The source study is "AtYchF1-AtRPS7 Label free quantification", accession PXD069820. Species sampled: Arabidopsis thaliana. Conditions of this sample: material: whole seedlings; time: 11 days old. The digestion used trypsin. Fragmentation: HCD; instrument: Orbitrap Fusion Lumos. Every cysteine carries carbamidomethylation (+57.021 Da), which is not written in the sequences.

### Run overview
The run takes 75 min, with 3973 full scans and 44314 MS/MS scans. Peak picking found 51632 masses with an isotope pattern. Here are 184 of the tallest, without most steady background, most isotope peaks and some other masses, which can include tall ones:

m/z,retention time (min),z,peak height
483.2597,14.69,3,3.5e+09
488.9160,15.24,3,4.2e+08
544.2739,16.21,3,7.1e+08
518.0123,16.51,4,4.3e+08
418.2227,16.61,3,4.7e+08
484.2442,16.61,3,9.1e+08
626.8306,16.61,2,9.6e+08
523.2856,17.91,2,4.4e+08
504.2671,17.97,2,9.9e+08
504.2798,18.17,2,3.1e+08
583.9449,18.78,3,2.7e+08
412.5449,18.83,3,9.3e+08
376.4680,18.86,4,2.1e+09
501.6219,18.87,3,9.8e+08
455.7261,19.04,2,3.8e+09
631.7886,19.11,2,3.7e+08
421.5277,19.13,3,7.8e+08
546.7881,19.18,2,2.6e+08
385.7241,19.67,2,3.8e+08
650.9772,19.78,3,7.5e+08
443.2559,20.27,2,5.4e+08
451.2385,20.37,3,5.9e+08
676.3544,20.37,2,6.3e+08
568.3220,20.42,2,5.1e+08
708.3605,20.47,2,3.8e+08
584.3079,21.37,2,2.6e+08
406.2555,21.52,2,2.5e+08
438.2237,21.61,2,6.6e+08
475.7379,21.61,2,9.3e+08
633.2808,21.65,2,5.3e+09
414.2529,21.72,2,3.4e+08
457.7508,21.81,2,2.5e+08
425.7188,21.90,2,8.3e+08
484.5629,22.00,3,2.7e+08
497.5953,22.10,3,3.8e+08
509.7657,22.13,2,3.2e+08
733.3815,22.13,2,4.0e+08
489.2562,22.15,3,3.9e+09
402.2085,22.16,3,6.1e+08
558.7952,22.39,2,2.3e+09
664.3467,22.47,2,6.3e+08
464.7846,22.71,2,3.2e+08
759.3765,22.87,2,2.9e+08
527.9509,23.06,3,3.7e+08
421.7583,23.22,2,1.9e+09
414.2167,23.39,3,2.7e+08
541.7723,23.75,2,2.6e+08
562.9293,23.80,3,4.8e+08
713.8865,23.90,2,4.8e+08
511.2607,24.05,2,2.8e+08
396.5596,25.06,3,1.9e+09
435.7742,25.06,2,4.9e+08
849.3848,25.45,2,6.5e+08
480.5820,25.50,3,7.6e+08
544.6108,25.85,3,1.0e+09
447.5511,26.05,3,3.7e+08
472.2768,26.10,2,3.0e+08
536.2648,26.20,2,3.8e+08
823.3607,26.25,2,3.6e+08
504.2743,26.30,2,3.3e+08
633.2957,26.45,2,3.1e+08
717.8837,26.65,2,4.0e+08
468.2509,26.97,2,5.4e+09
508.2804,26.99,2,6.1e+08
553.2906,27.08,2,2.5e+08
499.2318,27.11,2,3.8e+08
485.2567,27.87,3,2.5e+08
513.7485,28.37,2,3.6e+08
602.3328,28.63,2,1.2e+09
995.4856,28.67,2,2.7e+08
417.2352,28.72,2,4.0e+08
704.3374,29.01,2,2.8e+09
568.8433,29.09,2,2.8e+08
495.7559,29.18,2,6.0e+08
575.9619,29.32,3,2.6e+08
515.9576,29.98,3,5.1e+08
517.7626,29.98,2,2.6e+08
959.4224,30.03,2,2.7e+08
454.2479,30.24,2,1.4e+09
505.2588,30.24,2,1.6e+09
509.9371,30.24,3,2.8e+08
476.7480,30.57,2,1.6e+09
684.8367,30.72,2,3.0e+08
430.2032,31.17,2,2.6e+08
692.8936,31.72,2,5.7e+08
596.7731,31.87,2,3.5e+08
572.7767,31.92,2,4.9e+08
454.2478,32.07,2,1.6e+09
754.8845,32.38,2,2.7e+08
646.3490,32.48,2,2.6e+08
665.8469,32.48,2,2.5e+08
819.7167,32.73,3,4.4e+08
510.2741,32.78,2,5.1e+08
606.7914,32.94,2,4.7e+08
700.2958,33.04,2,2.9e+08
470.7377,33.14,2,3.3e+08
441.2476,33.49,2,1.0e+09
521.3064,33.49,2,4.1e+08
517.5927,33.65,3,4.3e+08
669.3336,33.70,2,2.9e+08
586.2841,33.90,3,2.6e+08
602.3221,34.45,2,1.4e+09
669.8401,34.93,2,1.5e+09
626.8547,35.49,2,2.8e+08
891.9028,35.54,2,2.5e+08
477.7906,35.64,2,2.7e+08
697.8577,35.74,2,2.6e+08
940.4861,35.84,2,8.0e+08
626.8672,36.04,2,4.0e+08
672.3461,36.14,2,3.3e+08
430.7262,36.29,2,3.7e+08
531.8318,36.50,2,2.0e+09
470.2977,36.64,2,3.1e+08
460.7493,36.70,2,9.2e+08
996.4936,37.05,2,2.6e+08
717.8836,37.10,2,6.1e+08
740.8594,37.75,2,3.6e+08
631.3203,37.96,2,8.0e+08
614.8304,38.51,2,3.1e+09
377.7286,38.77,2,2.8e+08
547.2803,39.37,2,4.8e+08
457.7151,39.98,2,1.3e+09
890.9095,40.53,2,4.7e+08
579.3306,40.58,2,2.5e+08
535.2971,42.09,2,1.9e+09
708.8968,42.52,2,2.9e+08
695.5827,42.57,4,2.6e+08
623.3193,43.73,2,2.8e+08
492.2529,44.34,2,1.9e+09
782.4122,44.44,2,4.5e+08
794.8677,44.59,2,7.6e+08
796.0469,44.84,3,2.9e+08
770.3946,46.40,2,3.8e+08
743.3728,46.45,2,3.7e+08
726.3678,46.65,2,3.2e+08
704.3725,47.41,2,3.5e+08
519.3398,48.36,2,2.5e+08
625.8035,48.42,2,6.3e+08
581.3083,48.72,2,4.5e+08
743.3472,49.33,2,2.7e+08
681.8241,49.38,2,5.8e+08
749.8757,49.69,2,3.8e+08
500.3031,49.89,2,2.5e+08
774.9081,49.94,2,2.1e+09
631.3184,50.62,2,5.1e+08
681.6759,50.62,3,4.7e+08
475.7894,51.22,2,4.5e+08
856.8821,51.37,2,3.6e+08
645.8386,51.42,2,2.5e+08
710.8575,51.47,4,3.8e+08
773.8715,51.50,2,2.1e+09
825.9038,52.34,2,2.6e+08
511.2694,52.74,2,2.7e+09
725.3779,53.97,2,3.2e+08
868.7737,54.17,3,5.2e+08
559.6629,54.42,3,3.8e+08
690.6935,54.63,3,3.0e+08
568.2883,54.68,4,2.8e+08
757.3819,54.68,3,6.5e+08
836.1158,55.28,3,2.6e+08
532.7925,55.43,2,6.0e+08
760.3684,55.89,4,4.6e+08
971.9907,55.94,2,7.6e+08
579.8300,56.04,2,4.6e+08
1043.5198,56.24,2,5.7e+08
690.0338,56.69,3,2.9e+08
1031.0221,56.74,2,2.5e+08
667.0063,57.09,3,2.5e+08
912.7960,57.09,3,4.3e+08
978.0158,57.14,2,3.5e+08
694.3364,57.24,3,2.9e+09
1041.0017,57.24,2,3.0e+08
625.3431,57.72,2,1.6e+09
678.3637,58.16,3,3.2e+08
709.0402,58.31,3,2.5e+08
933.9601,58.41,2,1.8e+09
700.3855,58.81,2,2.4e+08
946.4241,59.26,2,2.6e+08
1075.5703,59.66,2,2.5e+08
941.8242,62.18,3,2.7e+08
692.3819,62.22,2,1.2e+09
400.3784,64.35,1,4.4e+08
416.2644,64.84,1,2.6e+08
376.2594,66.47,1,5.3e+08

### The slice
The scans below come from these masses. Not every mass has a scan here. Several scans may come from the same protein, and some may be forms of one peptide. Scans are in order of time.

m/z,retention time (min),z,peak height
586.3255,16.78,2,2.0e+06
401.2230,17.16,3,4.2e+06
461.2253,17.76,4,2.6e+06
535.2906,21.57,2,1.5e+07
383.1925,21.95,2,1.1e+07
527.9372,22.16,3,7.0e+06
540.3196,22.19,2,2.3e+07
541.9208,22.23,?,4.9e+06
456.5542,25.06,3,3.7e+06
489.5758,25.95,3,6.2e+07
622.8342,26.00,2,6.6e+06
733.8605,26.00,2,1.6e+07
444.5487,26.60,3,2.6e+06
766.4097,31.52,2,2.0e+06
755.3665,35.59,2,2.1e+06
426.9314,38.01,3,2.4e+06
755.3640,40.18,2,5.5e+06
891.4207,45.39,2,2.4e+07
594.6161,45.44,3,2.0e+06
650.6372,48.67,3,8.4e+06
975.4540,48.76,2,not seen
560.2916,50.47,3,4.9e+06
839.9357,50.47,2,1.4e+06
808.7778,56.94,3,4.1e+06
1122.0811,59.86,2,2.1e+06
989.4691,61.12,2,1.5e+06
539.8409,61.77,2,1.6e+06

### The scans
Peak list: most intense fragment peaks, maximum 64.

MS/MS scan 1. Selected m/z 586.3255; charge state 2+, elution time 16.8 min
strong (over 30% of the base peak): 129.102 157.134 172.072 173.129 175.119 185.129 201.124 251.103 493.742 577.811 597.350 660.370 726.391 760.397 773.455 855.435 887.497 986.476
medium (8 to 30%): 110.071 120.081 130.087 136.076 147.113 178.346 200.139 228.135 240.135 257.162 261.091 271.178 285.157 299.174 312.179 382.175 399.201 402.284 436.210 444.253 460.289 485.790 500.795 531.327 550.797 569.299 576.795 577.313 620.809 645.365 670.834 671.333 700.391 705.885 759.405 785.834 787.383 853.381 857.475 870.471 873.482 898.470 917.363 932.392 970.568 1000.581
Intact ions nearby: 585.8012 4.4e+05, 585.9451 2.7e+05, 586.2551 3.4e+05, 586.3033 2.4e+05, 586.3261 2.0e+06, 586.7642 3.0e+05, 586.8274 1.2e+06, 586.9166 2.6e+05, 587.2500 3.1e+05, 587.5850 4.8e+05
Peak labels: 129.102 [y1-H2O], 130.087 [y1-NH3], 147.113 [y1], 172.072 [b2], 257.162 [a3], 285.157 [b3], 382.175 [b4-NH3], 399.201 [b4], 402.284 [y3], 444.253 [y7++], 500.795 [y8++], 531.327 [y4], 577.811 [parent-NH3++], 660.370 [y5], 773.455 [y6], 870.471 [y7-NH3], 887.497 [y7], 1000.581 [y8]
Ranking: {"GNINIEEVRK": "99%"}

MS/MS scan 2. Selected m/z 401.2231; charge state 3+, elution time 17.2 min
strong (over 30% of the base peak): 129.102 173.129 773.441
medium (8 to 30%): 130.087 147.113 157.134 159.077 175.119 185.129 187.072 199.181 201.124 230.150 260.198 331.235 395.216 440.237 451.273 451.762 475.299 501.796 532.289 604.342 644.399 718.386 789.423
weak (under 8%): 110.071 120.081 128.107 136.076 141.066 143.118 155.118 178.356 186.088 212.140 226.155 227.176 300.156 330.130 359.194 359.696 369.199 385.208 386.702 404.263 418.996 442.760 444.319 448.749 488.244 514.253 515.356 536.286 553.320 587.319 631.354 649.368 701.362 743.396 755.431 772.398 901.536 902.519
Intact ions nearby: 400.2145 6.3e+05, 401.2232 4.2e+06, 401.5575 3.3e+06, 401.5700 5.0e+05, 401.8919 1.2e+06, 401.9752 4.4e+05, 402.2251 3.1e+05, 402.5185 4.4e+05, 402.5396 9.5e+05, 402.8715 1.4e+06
Peak labels: 159.077 [a2], 175.119 [y1], 187.072 [b2], 300.156 [b3], 359.696 [y6++], 386.702 [y7-NH3++], 395.216 [y7++], 404.263 [y3], 451.762 [y8++], 475.299 [y4], 587.319 [y5-NH3], 604.342 [y5], 701.362 [y6-NH3], 718.386 [y6], 772.398 [y7-NH3], 789.423 [y7]
Ranking: {"DALLANEATKR": "99%"}
Another precursor seems to contribute: TVTKEEALAIK (3+, m/z 401.57): 147.113 [y1], 201.124 [b2], 260.198 [y2], 331.235 [y3], 444.319 [y4], 515.356 [y5], 644.399 [y6], 773.441 [y7], 901.536 [y8]

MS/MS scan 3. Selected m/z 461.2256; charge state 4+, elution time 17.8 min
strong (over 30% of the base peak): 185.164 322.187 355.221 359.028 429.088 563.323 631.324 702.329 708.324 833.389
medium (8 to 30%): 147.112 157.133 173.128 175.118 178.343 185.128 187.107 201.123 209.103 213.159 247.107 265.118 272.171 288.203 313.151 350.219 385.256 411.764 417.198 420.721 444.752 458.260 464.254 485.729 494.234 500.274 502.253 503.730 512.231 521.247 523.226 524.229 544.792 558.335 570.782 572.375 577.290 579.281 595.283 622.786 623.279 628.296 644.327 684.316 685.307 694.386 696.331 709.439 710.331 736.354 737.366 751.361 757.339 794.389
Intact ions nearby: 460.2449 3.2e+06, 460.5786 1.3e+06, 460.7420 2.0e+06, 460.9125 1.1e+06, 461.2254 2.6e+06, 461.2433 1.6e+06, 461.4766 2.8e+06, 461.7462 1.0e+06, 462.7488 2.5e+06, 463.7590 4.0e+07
Peak labels: 175.118 [y1], 322.187 [y2], 417.198 [y7++], 458.260 [b4], 485.729 [y8++], 494.234 [y4], 521.247 [y9++], 570.782 [y10++], 595.283 [y5], 628.296 [y11++], 684.316 [b6-H2O], 685.307 [b6-NH3], 696.331 [y6], 702.329 [b6], 757.339 [y13++], 833.389 [y7]
Ranking: {"KSLEEDVAHHTTGDFR": "99%"}

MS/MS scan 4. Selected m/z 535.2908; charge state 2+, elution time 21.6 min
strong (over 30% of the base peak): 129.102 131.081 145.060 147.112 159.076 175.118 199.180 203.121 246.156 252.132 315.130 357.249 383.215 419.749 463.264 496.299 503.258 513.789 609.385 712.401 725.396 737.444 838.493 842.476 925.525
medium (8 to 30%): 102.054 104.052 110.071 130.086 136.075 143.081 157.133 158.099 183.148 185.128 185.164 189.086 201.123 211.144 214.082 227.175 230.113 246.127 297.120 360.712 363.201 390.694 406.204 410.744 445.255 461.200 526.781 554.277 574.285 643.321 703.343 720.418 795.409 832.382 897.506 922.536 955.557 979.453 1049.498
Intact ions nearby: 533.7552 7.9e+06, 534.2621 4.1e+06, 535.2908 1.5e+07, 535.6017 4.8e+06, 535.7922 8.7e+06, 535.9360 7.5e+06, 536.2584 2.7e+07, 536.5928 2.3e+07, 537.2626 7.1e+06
Peak labels: 110.071 [immonium H], 145.060 [b1], 175.118 [y1], 189.086 [internal ST], 199.180 [internal LL-CO], 214.082 [b2-H2O], 227.175 [internal LL], 230.113 [internal TQ], 246.156 [y2], 315.130 [b3-H2O], 360.712 [y6-NH3++], 383.215 [y3], 410.744 [y7-H2O++], 419.749 [y7++], 461.200 [b4], 463.264 [y8++], 496.299 [y4], 526.781 [parent-NH3++], 574.285 [b5], 609.385 [y5], 720.418 [y6-NH3], 737.444 [y6], 838.493 [y7], 925.525 [y8]
Ranking: {"(carb)-TSTQLLHAR": "90%"}

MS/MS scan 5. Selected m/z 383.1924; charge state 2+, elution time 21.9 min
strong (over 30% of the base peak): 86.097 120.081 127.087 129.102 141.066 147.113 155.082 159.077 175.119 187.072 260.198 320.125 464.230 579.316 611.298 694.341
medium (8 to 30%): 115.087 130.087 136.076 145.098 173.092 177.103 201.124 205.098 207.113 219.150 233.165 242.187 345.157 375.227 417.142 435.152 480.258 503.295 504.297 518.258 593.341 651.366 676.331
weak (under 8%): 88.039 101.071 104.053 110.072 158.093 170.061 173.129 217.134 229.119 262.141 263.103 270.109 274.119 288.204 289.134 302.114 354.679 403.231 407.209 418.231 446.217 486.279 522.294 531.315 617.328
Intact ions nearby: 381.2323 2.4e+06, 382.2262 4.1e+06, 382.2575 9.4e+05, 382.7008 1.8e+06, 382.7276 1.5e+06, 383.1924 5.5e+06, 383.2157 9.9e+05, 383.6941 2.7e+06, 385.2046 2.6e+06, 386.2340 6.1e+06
Peak labels: 86.097 [immonium L/I], 88.039 [immonium D], 120.081 [immonium F], 129.102 [y1-H2O], 130.087 [y1-NH3], 147.113 [y1], 159.077 [a2], 187.072 [b2], 242.187 [y2-H2O], 260.198 [y2], 320.125 [internal DGF], 375.227 [y3], 435.152 [internal DGFD], 522.294 [y4], 579.316 [y5], 676.331 [y6-H2O], 694.341 [y6]
Ranking: {"ADGFDLK": "99%"}

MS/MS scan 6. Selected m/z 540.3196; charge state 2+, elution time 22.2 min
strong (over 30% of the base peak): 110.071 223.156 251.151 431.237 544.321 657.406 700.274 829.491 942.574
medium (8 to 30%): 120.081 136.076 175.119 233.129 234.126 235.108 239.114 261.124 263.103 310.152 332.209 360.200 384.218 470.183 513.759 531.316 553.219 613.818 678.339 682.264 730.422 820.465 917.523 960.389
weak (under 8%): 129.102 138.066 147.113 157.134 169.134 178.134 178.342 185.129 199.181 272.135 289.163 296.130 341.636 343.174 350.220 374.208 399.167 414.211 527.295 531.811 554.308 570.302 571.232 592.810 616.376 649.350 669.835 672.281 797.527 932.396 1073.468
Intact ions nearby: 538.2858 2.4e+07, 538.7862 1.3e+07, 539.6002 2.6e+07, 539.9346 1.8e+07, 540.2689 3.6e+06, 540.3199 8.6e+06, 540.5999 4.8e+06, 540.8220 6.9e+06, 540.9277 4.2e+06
Peak labels: 110.071 [immonium H], 175.119 [y1], 223.156 [a2], 251.151 [b2], 332.209 [b3-H2O], 350.220 [b3], 531.316 [parent-H2O++], 531.811 [parent-NH3++], 616.376 [y5], 730.422 [y6], 829.491 [y7], 942.574 [y8]
Ranking: {"HLVNTNILR": "99%"}
Another precursor seems to contribute: THACTEPYIIAANR (3+, m/z 539.60): 239.114 [b2], 289.163 [y2], 310.152 [b3], 360.200 [y3], 431.237 [y4], 470.183 [b4], 544.321 [y5], 571.232 [b5], 657.406 [y6], 700.274 [b6], 820.465 [y7], 917.523 [y8], 960.389 [b8], 1073.468 [b9]

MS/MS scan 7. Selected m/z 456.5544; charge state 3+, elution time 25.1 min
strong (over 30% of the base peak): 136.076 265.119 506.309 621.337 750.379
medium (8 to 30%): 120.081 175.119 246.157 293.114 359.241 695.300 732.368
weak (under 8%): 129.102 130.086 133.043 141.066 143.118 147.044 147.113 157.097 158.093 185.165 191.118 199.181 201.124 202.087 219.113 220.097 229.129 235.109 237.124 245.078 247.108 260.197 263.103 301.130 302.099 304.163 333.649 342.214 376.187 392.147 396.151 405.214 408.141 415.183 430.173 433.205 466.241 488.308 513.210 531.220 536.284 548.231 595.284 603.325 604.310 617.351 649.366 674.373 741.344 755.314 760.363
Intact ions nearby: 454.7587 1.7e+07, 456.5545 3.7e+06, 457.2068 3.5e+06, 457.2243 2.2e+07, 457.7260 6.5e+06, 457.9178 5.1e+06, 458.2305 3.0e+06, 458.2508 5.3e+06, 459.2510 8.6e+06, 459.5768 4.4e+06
Peak labels: 129.102 [y1-H2O], 130.086 [y1-NH3], 136.076 [immonium Y], 147.113 [y1], 260.197 [y2], 301.130 [b2], 302.099 [internal GED], 415.183 [internal GEDL], 430.173 [b3], 488.308 [y4], 513.210 [b4-H2O], 531.220 [b4], 617.351 [y5], 674.373 [y6]
Ranking: {"YHETYGEDLLK": "98%"}

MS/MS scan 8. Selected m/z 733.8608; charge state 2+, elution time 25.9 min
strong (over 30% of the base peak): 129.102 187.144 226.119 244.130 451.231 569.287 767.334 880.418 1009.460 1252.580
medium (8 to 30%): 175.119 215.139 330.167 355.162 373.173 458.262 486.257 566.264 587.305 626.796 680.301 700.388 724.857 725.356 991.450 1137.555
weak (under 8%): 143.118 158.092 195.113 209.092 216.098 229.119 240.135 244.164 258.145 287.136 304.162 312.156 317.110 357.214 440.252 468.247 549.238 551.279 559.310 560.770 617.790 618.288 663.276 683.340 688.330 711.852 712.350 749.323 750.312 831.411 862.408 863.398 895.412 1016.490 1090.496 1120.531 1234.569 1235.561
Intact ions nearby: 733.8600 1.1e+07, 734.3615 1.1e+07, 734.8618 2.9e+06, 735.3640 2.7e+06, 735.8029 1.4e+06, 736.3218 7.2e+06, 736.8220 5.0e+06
Peak labels: 158.092 [y1-NH3], 175.119 [y1], 187.144 [a2], 215.139 [b2], 229.119 [internal LD], 240.135 [internal KE-H2O], 244.130 [internal DK], 258.145 [internal KE], 287.136 [y2-NH3], 304.162 [y2], 312.156 [b3-H2O], 317.110 [internal SND], 330.167 [b3], 355.162 [internal DKE-H2O], 357.214 [internal LDK], 373.173 [internal DKE], 440.252 [b4-H2O], 451.231 [y3], 458.262 [b4], 486.257 [internal LDKE], 559.310 [a5], 560.770 [y9-NH3++], 566.264 [y4], 569.287 [y9++], 587.305 [b5], 617.790 [y10-H2O++], 618.288 [y10-NH3++], 626.796 [y10++], 663.276 [y5-NH3], 680.301 [y5], 683.340 [y11++], 700.388 [b6], 724.857 [parent-H2O++], 725.356 [parent-H2O++ M+1], 749.323 [y6-H2O], 750.312 [y6-NH3], 767.334 [y6], 862.408 [y7-H2O], 863.398 [y7-NH3], 880.418 [y7], 991.450 [y8-H2O], 1009.460 [y8], 1016.490 [b9], 1120.531 [y9-NH3], 1137.555 [y9], 1234.569 [y10-H2O], 1235.561 [y10-NH3], 1252.580 [y10]
Ranking: {"TLDKELSNDFER": "99%"}

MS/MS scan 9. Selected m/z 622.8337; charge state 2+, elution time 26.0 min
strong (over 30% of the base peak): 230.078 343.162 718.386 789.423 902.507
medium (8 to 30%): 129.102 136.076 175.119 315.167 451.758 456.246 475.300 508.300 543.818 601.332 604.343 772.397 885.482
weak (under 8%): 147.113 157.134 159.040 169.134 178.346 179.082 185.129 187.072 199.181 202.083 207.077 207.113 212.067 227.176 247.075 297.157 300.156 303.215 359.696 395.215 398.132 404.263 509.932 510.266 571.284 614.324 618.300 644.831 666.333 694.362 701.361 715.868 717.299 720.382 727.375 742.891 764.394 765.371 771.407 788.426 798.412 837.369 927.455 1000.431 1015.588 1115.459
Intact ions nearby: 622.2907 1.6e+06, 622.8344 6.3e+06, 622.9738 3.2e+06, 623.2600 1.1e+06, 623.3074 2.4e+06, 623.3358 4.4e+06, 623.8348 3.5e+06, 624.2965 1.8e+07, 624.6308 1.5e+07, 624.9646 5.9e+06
Relative to scan 2, this peptide measures about 43.01 Da heavier. Shared peaks include scan 2's y3, y4, y5, y6, y6++, y7, y7++ and y8++. Shifted by that mass: scan 2's b2 to 230.078, b3 to 343.162.
Peak labels: 157.134 [internal AL-CO], 159.040 [b1], 175.119 [y1], 185.129 [internal AL], 199.181 [internal LL-CO], 202.083 [a2], 212.067 [b2-H2O], 227.176 [internal LL], 230.078 [b2], 303.215 [y2], 315.167 [a3], 343.162 [b3], 359.696 [y6++], 395.215 [y7++], 404.263 [y3], 451.758 [y8++], 456.246 [b4], 475.300 [y4], 508.300 [y9++], 543.818 [y10++], 604.343 [y5], 614.324 [parent-NH3++], 701.361 [y6-NH3], 718.386 [y6], 771.407 [y7-H2O], 772.397 [y7-NH3], 789.423 [y7], 885.482 [y8-NH3], 902.507 [y8], 1015.588 [y9]
Ranking: {"(carb)-DALLANEATKR": "90%"}

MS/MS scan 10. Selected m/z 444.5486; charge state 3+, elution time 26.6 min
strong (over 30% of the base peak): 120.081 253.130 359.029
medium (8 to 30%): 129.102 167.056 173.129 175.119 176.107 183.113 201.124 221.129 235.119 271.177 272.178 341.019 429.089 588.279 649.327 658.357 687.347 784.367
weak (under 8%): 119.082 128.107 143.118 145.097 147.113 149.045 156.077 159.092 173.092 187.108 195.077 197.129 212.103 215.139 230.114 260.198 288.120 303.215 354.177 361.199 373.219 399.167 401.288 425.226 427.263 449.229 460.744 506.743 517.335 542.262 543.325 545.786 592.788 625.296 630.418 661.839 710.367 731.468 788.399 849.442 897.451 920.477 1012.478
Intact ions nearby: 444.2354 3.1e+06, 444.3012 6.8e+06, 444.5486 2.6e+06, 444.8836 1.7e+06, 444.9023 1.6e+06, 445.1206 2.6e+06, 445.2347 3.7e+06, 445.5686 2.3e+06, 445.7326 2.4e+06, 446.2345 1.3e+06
Peak labels: 120.081 [immonium F], 129.102 [y1-H2O], 147.113 [y1], 221.129 [a2], 449.229 [y7++], 506.743 [y8++], 542.262 [y9++], 592.788 [y10++], 784.367 [y6], 897.451 [y7], 1012.478 [y8]
Ranking: {"FTADLSDKFCK": "99%"}

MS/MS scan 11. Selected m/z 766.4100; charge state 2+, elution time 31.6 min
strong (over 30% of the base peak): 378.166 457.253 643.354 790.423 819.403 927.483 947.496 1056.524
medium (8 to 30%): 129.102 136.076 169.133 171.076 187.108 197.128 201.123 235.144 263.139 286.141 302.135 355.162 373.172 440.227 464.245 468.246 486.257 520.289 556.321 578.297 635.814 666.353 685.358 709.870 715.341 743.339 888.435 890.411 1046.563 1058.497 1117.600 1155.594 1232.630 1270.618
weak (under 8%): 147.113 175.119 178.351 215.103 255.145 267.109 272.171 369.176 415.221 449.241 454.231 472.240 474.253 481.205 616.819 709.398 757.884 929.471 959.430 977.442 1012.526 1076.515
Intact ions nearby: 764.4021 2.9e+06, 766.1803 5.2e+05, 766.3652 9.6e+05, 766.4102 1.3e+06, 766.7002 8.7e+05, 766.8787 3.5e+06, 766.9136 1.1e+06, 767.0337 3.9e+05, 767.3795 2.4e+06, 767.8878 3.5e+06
Peak labels: 175.119 [y1], 201.123 [b2], 255.145 [y2-NH3], 272.171 [y2], 286.141 [internal VDA], 302.135 [internal SVD], 373.172 [internal SVDA], 415.221 [b4], 468.246 [b5-H2O], 474.253 [y8++], 486.257 [b5], 520.289 [y4], 616.819 [y11++], 666.353 [y12++], 709.870 [y13++], 819.403 [y7], 947.496 [y8], 1012.526 [b10], 1046.563 [y9], 1117.600 [y10], 1232.630 [y11]
Ranking: {"ISVDAVKPSDTFPR": "99%"}

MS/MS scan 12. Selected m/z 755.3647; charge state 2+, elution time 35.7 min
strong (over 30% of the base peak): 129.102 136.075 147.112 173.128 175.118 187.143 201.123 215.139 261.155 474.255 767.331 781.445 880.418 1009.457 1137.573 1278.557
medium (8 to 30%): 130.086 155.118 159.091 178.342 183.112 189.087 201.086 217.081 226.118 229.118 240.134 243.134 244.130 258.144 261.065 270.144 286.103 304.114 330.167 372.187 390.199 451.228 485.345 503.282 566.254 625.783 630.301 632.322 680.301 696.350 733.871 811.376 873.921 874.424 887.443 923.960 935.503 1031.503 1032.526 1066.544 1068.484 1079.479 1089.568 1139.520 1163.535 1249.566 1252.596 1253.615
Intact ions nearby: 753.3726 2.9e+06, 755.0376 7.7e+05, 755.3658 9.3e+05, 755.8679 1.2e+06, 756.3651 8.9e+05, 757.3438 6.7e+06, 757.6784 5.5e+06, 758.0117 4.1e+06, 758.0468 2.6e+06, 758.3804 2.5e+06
Relative to scan 8, the neutral mass is about 43.01 Da heavier. Shared peaks include that scan's b3, y1, y3, y4, y5, y6, y7 and y8. Shifted by that mass: that scan's b5 to 630.301.
Peak labels: 175.118 [y1], 187.143 [a2], 215.139 [b2], 330.167 [b3], 451.228 [y3], 566.254 [y4], 630.301 [b5], 680.301 [y5], 767.331 [y6], 880.418 [y7], 1009.457 [y8], 1163.535 [y9-NH3], 1278.557 [y10-NH3]
Ranking: {"TLDK(carb)ELSNDFER": "75%", "(carb)-TLDKELSNDFER": "15%"}
These differ only in where the modification sits.

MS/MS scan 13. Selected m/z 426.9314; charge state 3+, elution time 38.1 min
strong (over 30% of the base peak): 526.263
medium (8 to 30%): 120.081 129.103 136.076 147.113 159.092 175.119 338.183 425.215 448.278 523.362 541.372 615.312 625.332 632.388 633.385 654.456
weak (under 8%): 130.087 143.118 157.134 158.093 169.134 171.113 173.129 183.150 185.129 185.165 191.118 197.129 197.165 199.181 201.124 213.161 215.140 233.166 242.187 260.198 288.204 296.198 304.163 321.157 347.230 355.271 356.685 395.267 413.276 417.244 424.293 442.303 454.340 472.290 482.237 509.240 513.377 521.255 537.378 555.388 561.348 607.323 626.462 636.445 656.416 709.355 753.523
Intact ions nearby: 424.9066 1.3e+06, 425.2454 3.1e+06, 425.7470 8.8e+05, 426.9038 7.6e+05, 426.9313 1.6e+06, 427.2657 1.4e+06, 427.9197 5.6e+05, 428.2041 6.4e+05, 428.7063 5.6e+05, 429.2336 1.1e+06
Peak labels: 136.076 [immonium Y], 158.093 [y1-NH3], 169.134 [b3-H2O++], 173.129 [internal SL-CO], 175.119 [y1], 185.165 [internal LV-CO], 201.124 [internal SL], 213.161 [internal LV], 242.187 [b2], 304.163 [y5-H2O++], 321.157 [y2-NH3], 338.183 [y2], 355.271 [b3], 413.276 [internal LLVS], 425.215 [y3], 454.340 [b4], 509.240 [y4-NH3], 513.377 [a5], 523.362 [b5-H2O], 526.263 [y4], 541.372 [b5], 607.323 [y5-H2O], 625.332 [y5], 626.462 [a6], 636.445 [b6-H2O], 654.456 [b6], 753.523 [b7]
Ranking: {"KLLVSLVTSYR": "99%"}

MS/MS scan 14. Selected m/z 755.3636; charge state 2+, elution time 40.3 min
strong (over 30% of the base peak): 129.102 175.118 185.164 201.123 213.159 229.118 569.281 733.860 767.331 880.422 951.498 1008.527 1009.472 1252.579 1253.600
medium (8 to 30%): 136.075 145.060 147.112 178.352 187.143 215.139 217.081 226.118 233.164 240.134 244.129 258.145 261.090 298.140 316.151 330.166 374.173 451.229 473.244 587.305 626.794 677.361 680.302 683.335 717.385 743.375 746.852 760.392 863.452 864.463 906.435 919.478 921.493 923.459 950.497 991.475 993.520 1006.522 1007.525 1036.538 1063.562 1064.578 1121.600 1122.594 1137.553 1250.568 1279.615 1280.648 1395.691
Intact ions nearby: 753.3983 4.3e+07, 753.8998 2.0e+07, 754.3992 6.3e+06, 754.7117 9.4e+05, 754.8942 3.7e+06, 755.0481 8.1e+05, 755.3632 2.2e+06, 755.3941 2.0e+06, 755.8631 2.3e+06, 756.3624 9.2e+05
Compared with scan 8, the neutral mass is about 43.01 Da heavier. Recurring here: that scan's y5, y6, y7, y9, y9++, y10, y10++ and y11++. Moved by the same mass: scan 8's b2 to 258.145.
Peak labels: 145.060 [b1], 175.118 [y1], 240.134 [b2-H2O], 258.145 [b2], 330.166 [internal ELS], 451.229 [y3], 569.281 [y9++], 626.794 [y10++], 680.302 [y5], 683.335 [y11++], 746.852 [parent-NH3++], 767.331 [y6], 880.422 [y7], 1137.553 [y9], 1252.579 [y10]
Ranking: {"(carb)-TLDKELSNDFER": "85%"}

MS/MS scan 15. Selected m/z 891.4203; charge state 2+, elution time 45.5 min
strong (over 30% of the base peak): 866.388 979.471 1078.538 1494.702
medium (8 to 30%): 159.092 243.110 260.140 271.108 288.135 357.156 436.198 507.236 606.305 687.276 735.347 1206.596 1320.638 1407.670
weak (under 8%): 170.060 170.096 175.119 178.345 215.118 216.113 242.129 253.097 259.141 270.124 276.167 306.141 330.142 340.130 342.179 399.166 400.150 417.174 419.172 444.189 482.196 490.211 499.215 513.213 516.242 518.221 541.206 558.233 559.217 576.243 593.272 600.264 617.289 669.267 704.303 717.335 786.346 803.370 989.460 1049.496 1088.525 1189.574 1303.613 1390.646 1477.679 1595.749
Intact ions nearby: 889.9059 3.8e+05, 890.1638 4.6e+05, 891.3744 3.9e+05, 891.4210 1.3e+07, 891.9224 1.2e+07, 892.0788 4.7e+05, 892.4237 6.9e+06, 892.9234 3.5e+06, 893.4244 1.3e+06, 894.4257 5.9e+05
Peak labels: 159.092 [immonium W], 175.119 [y1], 243.110 [internal NQ], 259.141 [y2-NH3], 260.140 [a2], 270.124 [b2-H2O], 276.167 [y2], 288.135 [b2], 330.142 [internal SNQ], 342.179 [internal NQV], 357.156 [b3-H2O], 417.174 [internal SSNQ], 419.172 [y3-NH3], 436.198 [y3], 444.189 [b4-H2O], 490.211 [y4-NH3], 507.236 [y4], 558.233 [b5-H2O], 559.217 [b5-NH3], 576.243 [b5], 606.305 [y5], 687.276 [b6-NH3], 704.303 [b6], 717.335 [y6-H2O], 735.347 [y6], 786.346 [b7-NH3], 803.370 [b7], 866.388 [y7], 979.471 [y8], 1078.538 [y9], 1189.574 [y10-NH3], 1206.596 [y10], 1303.613 [y11-NH3], 1320.638 [y11], 1390.646 [y12-NH3], 1407.670 [y12], 1477.679 [y13-NH3], 1494.702 [y13], 1595.749 [y14]
Ranking: {"WTSSNQVLMEVACTR": "99%"}

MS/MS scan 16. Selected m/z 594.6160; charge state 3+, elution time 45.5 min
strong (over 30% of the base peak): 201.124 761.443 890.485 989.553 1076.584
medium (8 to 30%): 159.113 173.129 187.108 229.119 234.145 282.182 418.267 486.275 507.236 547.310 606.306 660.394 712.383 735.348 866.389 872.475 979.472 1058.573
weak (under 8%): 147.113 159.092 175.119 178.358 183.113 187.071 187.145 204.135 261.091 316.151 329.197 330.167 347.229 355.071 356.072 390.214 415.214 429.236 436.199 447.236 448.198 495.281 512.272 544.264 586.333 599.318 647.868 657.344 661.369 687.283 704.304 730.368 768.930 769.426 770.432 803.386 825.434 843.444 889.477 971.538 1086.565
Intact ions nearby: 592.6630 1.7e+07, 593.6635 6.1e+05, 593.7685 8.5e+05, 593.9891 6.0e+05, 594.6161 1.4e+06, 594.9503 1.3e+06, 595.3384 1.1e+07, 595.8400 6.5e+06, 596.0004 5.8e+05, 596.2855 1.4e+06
Same neutral mass as scan 15, in a different charge state and at about the same time. The peaks in common include that scan's b6, y1, y3, y4, y5, y6, y7 and y8.
Peak labels: 159.092 [immonium W], 175.119 [y1], 436.199 [y3], 507.236 [y4], 606.306 [y5], 704.304 [b6], 735.348 [y6], 866.389 [y7], 979.472 [y8]
Ranking: {"WTSSNQVLMEVACTR": "90%"}
Another precursor seems to contribute: LSVETLEALSK (2+, m/z 595.34): 147.113 [y1], 201.124 [b2], 234.145 [y2], 347.229 [y3], 418.267 [y4], 429.236 [b4], 547.310 [y5], 660.394 [y6], 761.443 [y7], 843.444 [b8], 890.485 [y8], 989.553 [y9], 1076.584 [y10]

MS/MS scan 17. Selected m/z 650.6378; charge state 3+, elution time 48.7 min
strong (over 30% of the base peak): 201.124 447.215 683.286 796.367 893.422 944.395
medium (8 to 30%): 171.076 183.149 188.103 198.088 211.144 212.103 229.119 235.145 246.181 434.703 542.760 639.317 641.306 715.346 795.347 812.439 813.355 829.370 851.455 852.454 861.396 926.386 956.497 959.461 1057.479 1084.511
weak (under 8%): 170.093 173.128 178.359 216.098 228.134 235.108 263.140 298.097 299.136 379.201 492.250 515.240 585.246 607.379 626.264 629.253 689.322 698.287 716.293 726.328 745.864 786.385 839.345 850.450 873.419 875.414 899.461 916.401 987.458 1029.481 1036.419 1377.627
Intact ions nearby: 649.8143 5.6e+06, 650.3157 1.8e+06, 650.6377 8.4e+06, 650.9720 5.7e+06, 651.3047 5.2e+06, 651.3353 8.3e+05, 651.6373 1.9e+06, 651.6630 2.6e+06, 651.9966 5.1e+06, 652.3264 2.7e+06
Peak labels: 183.149 [internal IP-CO], 201.124 [a2], 211.144 [internal IP], 229.119 [b2], 298.097 [internal CH], 379.201 [y3], 447.215 [y8++], 626.264 [y5], 683.286 [y6], 726.328 [b6], 795.347 [b7-H2O], 796.367 [y7], 813.355 [b7], 861.396 [y15++], 875.414 [y8-H2O], 893.422 [y8], 916.401 [a8], 926.386 [b8-H2O], 944.395 [b8], 1029.481 [a9], 1057.479 [b9]
Ranking: {"DLSLCHSMIPLGSCTMK": "99%"}

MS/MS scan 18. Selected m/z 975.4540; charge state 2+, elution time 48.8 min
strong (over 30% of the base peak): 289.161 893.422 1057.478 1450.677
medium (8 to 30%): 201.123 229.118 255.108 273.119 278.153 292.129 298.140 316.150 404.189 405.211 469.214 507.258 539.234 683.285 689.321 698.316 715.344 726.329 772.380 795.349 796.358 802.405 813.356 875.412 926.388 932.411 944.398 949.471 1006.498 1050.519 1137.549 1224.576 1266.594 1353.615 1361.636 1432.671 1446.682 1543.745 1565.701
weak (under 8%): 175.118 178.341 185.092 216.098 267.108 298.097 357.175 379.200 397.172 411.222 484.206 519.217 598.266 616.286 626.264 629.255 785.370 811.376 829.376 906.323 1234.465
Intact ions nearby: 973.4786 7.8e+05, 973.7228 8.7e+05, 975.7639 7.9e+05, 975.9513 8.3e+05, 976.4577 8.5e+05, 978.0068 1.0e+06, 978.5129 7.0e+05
Same neutral mass as scan 17, in a different charge state and at about the same time. The peaks in common include scan 17's b6, b7, b8, b9, y3, y5, y6 and y8.
Peak labels: 201.123 [a2], 229.118 [b2], 278.153 [y2], 298.097 [internal CH], 298.140 [b3-H2O], 316.150 [b3], 379.200 [y3], 411.222 [b4-H2O], 539.234 [y4], 626.264 [y5], 683.285 [y6], 726.329 [b6], 795.349 [b7-H2O], 813.356 [b7], 875.412 [y8-H2O], 893.422 [y8], 926.388 [b8-H2O], 944.398 [b8], 1006.498 [y9], 1057.478 [b9], 1137.549 [y10], 1224.576 [y11], 1361.636 [y12]
Ranking: {"DLSLCHSMIPLGSCTMK": "99%"}

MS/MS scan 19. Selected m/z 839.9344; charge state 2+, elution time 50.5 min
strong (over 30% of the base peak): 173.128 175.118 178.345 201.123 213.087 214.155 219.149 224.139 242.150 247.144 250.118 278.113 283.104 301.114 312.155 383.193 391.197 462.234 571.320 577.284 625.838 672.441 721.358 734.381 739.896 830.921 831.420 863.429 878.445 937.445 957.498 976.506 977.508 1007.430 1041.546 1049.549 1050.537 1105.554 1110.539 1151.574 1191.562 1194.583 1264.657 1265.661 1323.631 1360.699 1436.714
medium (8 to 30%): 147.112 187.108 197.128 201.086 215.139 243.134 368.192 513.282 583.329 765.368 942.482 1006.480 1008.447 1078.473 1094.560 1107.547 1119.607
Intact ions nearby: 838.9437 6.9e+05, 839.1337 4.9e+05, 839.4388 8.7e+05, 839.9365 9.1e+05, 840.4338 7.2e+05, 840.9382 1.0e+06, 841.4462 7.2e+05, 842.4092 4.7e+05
Peak labels: 175.118 [y1], 201.086 [b2], 625.838 [y10++], 672.441 [y6], 739.896 [y12++], 830.921 [parent-H2O++], 831.420 [parent-NH3++], 1007.430 [b8], 1078.473 [b9], 1094.560 [y9], 1191.562 [b10]
Ranking: {"AELDRFCDALISIR": "99%"}

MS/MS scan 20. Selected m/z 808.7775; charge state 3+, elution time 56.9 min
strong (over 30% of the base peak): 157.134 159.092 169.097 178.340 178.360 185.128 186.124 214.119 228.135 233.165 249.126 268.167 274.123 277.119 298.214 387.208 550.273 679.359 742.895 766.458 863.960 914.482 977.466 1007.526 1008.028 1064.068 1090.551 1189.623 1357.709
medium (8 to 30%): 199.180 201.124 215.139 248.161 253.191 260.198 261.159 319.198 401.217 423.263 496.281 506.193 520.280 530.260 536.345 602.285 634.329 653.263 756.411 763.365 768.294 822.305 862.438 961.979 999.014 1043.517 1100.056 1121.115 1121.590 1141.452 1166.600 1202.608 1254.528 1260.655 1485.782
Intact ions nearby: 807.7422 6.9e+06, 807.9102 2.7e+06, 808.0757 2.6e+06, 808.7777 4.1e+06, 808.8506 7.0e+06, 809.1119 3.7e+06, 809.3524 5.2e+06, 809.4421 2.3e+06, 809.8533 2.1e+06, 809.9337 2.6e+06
Peak labels: 157.134 [a2], 159.092 [immonium W], 185.128 [b2], 248.161 [y2], 298.214 [b3], 319.198 [y3], 742.895 [y14++], 863.960 [y16++], 914.482 [y17++], 999.014 [y18-NH3++], 1007.526 [y18++], 1008.028 [y18++ M+1], 1064.068 [y19++]
Ranking: {"AILLWTLEPGERDALLANEATK": "90%"}

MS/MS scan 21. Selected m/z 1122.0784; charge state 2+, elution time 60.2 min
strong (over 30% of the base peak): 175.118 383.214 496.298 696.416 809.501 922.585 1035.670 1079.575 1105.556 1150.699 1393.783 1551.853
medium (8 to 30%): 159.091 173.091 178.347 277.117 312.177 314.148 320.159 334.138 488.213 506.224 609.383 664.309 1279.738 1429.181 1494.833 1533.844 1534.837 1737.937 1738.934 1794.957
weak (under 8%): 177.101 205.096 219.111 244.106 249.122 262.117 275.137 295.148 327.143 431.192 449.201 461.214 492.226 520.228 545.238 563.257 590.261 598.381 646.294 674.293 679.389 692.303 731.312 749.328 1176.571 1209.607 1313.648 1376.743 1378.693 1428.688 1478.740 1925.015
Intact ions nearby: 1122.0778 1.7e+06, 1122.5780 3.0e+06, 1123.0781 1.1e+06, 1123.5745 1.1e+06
Peak labels: 159.091 [immonium W], 173.091 [b2], 175.118 [y1], 219.111 [internal AF], 244.106 [internal GW], 249.122 [internal FE-CO], 277.117 [internal FE], 295.148 [y2-NH3], 312.177 [y2], 320.159 [b3], 334.138 [internal FEG], 383.214 [y3], 431.192 [b4-H2O], 449.201 [b4], 488.213 [b5-H2O], 496.298 [y4], 506.224 [b5], 609.383 [y5], 664.309 [a6], 674.293 [b6-H2O], 679.389 [y6-NH3], 692.303 [b6], 696.416 [y6], 731.312 [b7-H2O], 749.328 [b7], 809.501 [y7], 922.585 [y8], 1035.670 [y9], 1150.699 [y10], 1279.738 [y11], 1376.743 [y12-NH3], 1393.783 [y12], 1494.833 [y13], 1533.844 [y14-H2O], 1534.837 [y14-NH3], 1551.853 [y14], 1737.937 [y15], 1738.934 [y15 M+1], 1794.957 [y16]
Ranking: {"TAFEGWGTNEDLIISILAHR": "99%"}

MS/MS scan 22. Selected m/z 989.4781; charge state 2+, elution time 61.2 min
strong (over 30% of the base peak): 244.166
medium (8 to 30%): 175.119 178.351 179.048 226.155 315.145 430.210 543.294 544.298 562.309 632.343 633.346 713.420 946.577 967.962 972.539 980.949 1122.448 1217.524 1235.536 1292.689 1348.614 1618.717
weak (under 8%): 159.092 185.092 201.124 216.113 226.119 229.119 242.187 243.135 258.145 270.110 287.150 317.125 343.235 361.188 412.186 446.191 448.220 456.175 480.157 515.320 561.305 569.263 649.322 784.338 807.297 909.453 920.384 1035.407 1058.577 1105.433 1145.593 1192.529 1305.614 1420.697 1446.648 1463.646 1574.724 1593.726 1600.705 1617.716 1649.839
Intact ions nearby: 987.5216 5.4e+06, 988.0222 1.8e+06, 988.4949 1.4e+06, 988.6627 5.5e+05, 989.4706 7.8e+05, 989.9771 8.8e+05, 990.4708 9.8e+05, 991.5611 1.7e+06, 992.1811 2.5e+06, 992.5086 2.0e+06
Peak labels: 244.166 [y2], 343.235 [y3], 480.157 [internal CGFD], 515.320 [y5], 807.297 [b6], 920.384 [b7], 980.949 [parent-NH3++], 1035.407 [b8], 1058.577 [y10], 1122.448 [b9], 1217.524 [b10-H2O], 1235.536 [b10], 1348.614 [b11], 1463.646 [b12], 1617.716 [b14-H2O], 1618.717 [b14-H2O M+1]
Ranking: {"(carb)-FCGFDHIDSLIDATVPK": "45%"}

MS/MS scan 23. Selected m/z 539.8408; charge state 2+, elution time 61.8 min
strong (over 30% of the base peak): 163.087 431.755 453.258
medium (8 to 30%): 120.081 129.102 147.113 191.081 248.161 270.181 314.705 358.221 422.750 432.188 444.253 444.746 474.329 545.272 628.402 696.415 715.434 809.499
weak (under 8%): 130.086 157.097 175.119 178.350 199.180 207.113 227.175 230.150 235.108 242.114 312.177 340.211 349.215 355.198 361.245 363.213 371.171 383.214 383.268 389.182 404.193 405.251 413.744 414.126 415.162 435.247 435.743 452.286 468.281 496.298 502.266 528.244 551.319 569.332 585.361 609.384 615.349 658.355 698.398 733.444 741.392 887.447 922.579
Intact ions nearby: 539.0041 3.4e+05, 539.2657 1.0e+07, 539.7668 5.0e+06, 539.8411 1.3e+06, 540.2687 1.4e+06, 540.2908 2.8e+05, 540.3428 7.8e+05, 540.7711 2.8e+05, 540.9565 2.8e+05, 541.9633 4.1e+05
Peak labels: 129.102 [a1], 157.097 [b1], 175.119 [y1], 270.181 [b2], 312.177 [y2], 383.214 [y3], 383.268 [b3], 405.251 [y7++], 452.286 [b4-H2O], 496.298 [y4], 609.384 [y5], 696.415 [y6], 809.499 [y7], 922.579 [y8]
Ranking: {"(carb)-LIISILAHR": "40%"}

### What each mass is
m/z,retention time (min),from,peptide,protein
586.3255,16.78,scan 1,GNINIEEVRK,GLDP1
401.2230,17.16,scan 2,DALLANEATKR,ANN1
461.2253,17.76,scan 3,KSLEEDVAHHTTGDFR,ANN1
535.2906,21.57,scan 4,(carb)-TSTQLLHAR,ANN1
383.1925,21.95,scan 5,ADGFDLK,GLDP1 (or a close relative)
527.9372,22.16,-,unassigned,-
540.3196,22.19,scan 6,HLVNTNILR,PGL3
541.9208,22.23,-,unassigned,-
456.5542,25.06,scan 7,YHETYGEDLLK,ANN1
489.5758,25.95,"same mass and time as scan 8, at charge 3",TLDKELSNDFER,ANN1
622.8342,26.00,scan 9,(carb)-DALLANEATKR,ANN1
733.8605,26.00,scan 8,TLDKELSNDFER,ANN1
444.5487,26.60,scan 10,FTADLSDKFCK,PGL3
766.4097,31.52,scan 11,ISVDAVKPSDTFPR,GLDP1
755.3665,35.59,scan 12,TLDK(carb)ELSNDFER (site uncertain),ANN1
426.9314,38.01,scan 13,KLLVSLVTSYR,ANN1
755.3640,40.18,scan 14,(carb)-TLDKELSNDFER,ANN1
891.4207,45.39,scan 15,WTSSNQVLMEVACTR,ANN1
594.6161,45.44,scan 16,WTSSNQVLMEVACTR,ANN1
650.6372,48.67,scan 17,DLSLCHSMIPLGSCTMK,GLDP1 (or a close relative)
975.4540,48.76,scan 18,DLSLCHSMIPLGSCTMK,GLDP1 (or a close relative)
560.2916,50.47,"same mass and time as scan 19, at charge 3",AELDRFCDALISIR,GLDP1 (or a close relative)
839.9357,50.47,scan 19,AELDRFCDALISIR,GLDP1 (or a close relative)
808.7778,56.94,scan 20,AILLWTLEPGERDALLANEATK,ANN1
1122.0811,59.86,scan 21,TAFEGWGTNEDLIISILAHR,ANN1
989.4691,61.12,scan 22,(carb)-FCGFDHIDSLIDATVPK (only a guess),"GLDP1, if the peptide is right"
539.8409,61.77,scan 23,(carb)-LIISILAHR (only a guess),"ANN1 (or a close relative), if the peptide is right"

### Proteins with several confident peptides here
- Scans 1, 5, 11, 17, 18 and 19: 5 peptides of Glycine dehydrogenase (decarboxylating) 1, mitochondrial (GLDP1, Q94B78). These scans cover residues 68-81, 257-263, 565-581, 694-703 and 937-950 of its 1037 residues. 3 of the peptides could also come from a close relative. Scan 22 may belong here too.
- Scans 2, 3, 4, 7, 8, 9, 12, 13, 14, 15, 16, 20 and 21: 9 peptides of Annexin D1 (ANN1, Q9SYT0). These scans cover residues 22-41, 53-122 and 131-157 of its 317 residues. Scan 23 may belong here too.
- Scans 6 and 10: 2 peptides of 6-phosphogluconolactonase 3, chloroplastic (PGL3, Q84WW2). These scans cover residues 99-109 and 203-211 of its 325 residues.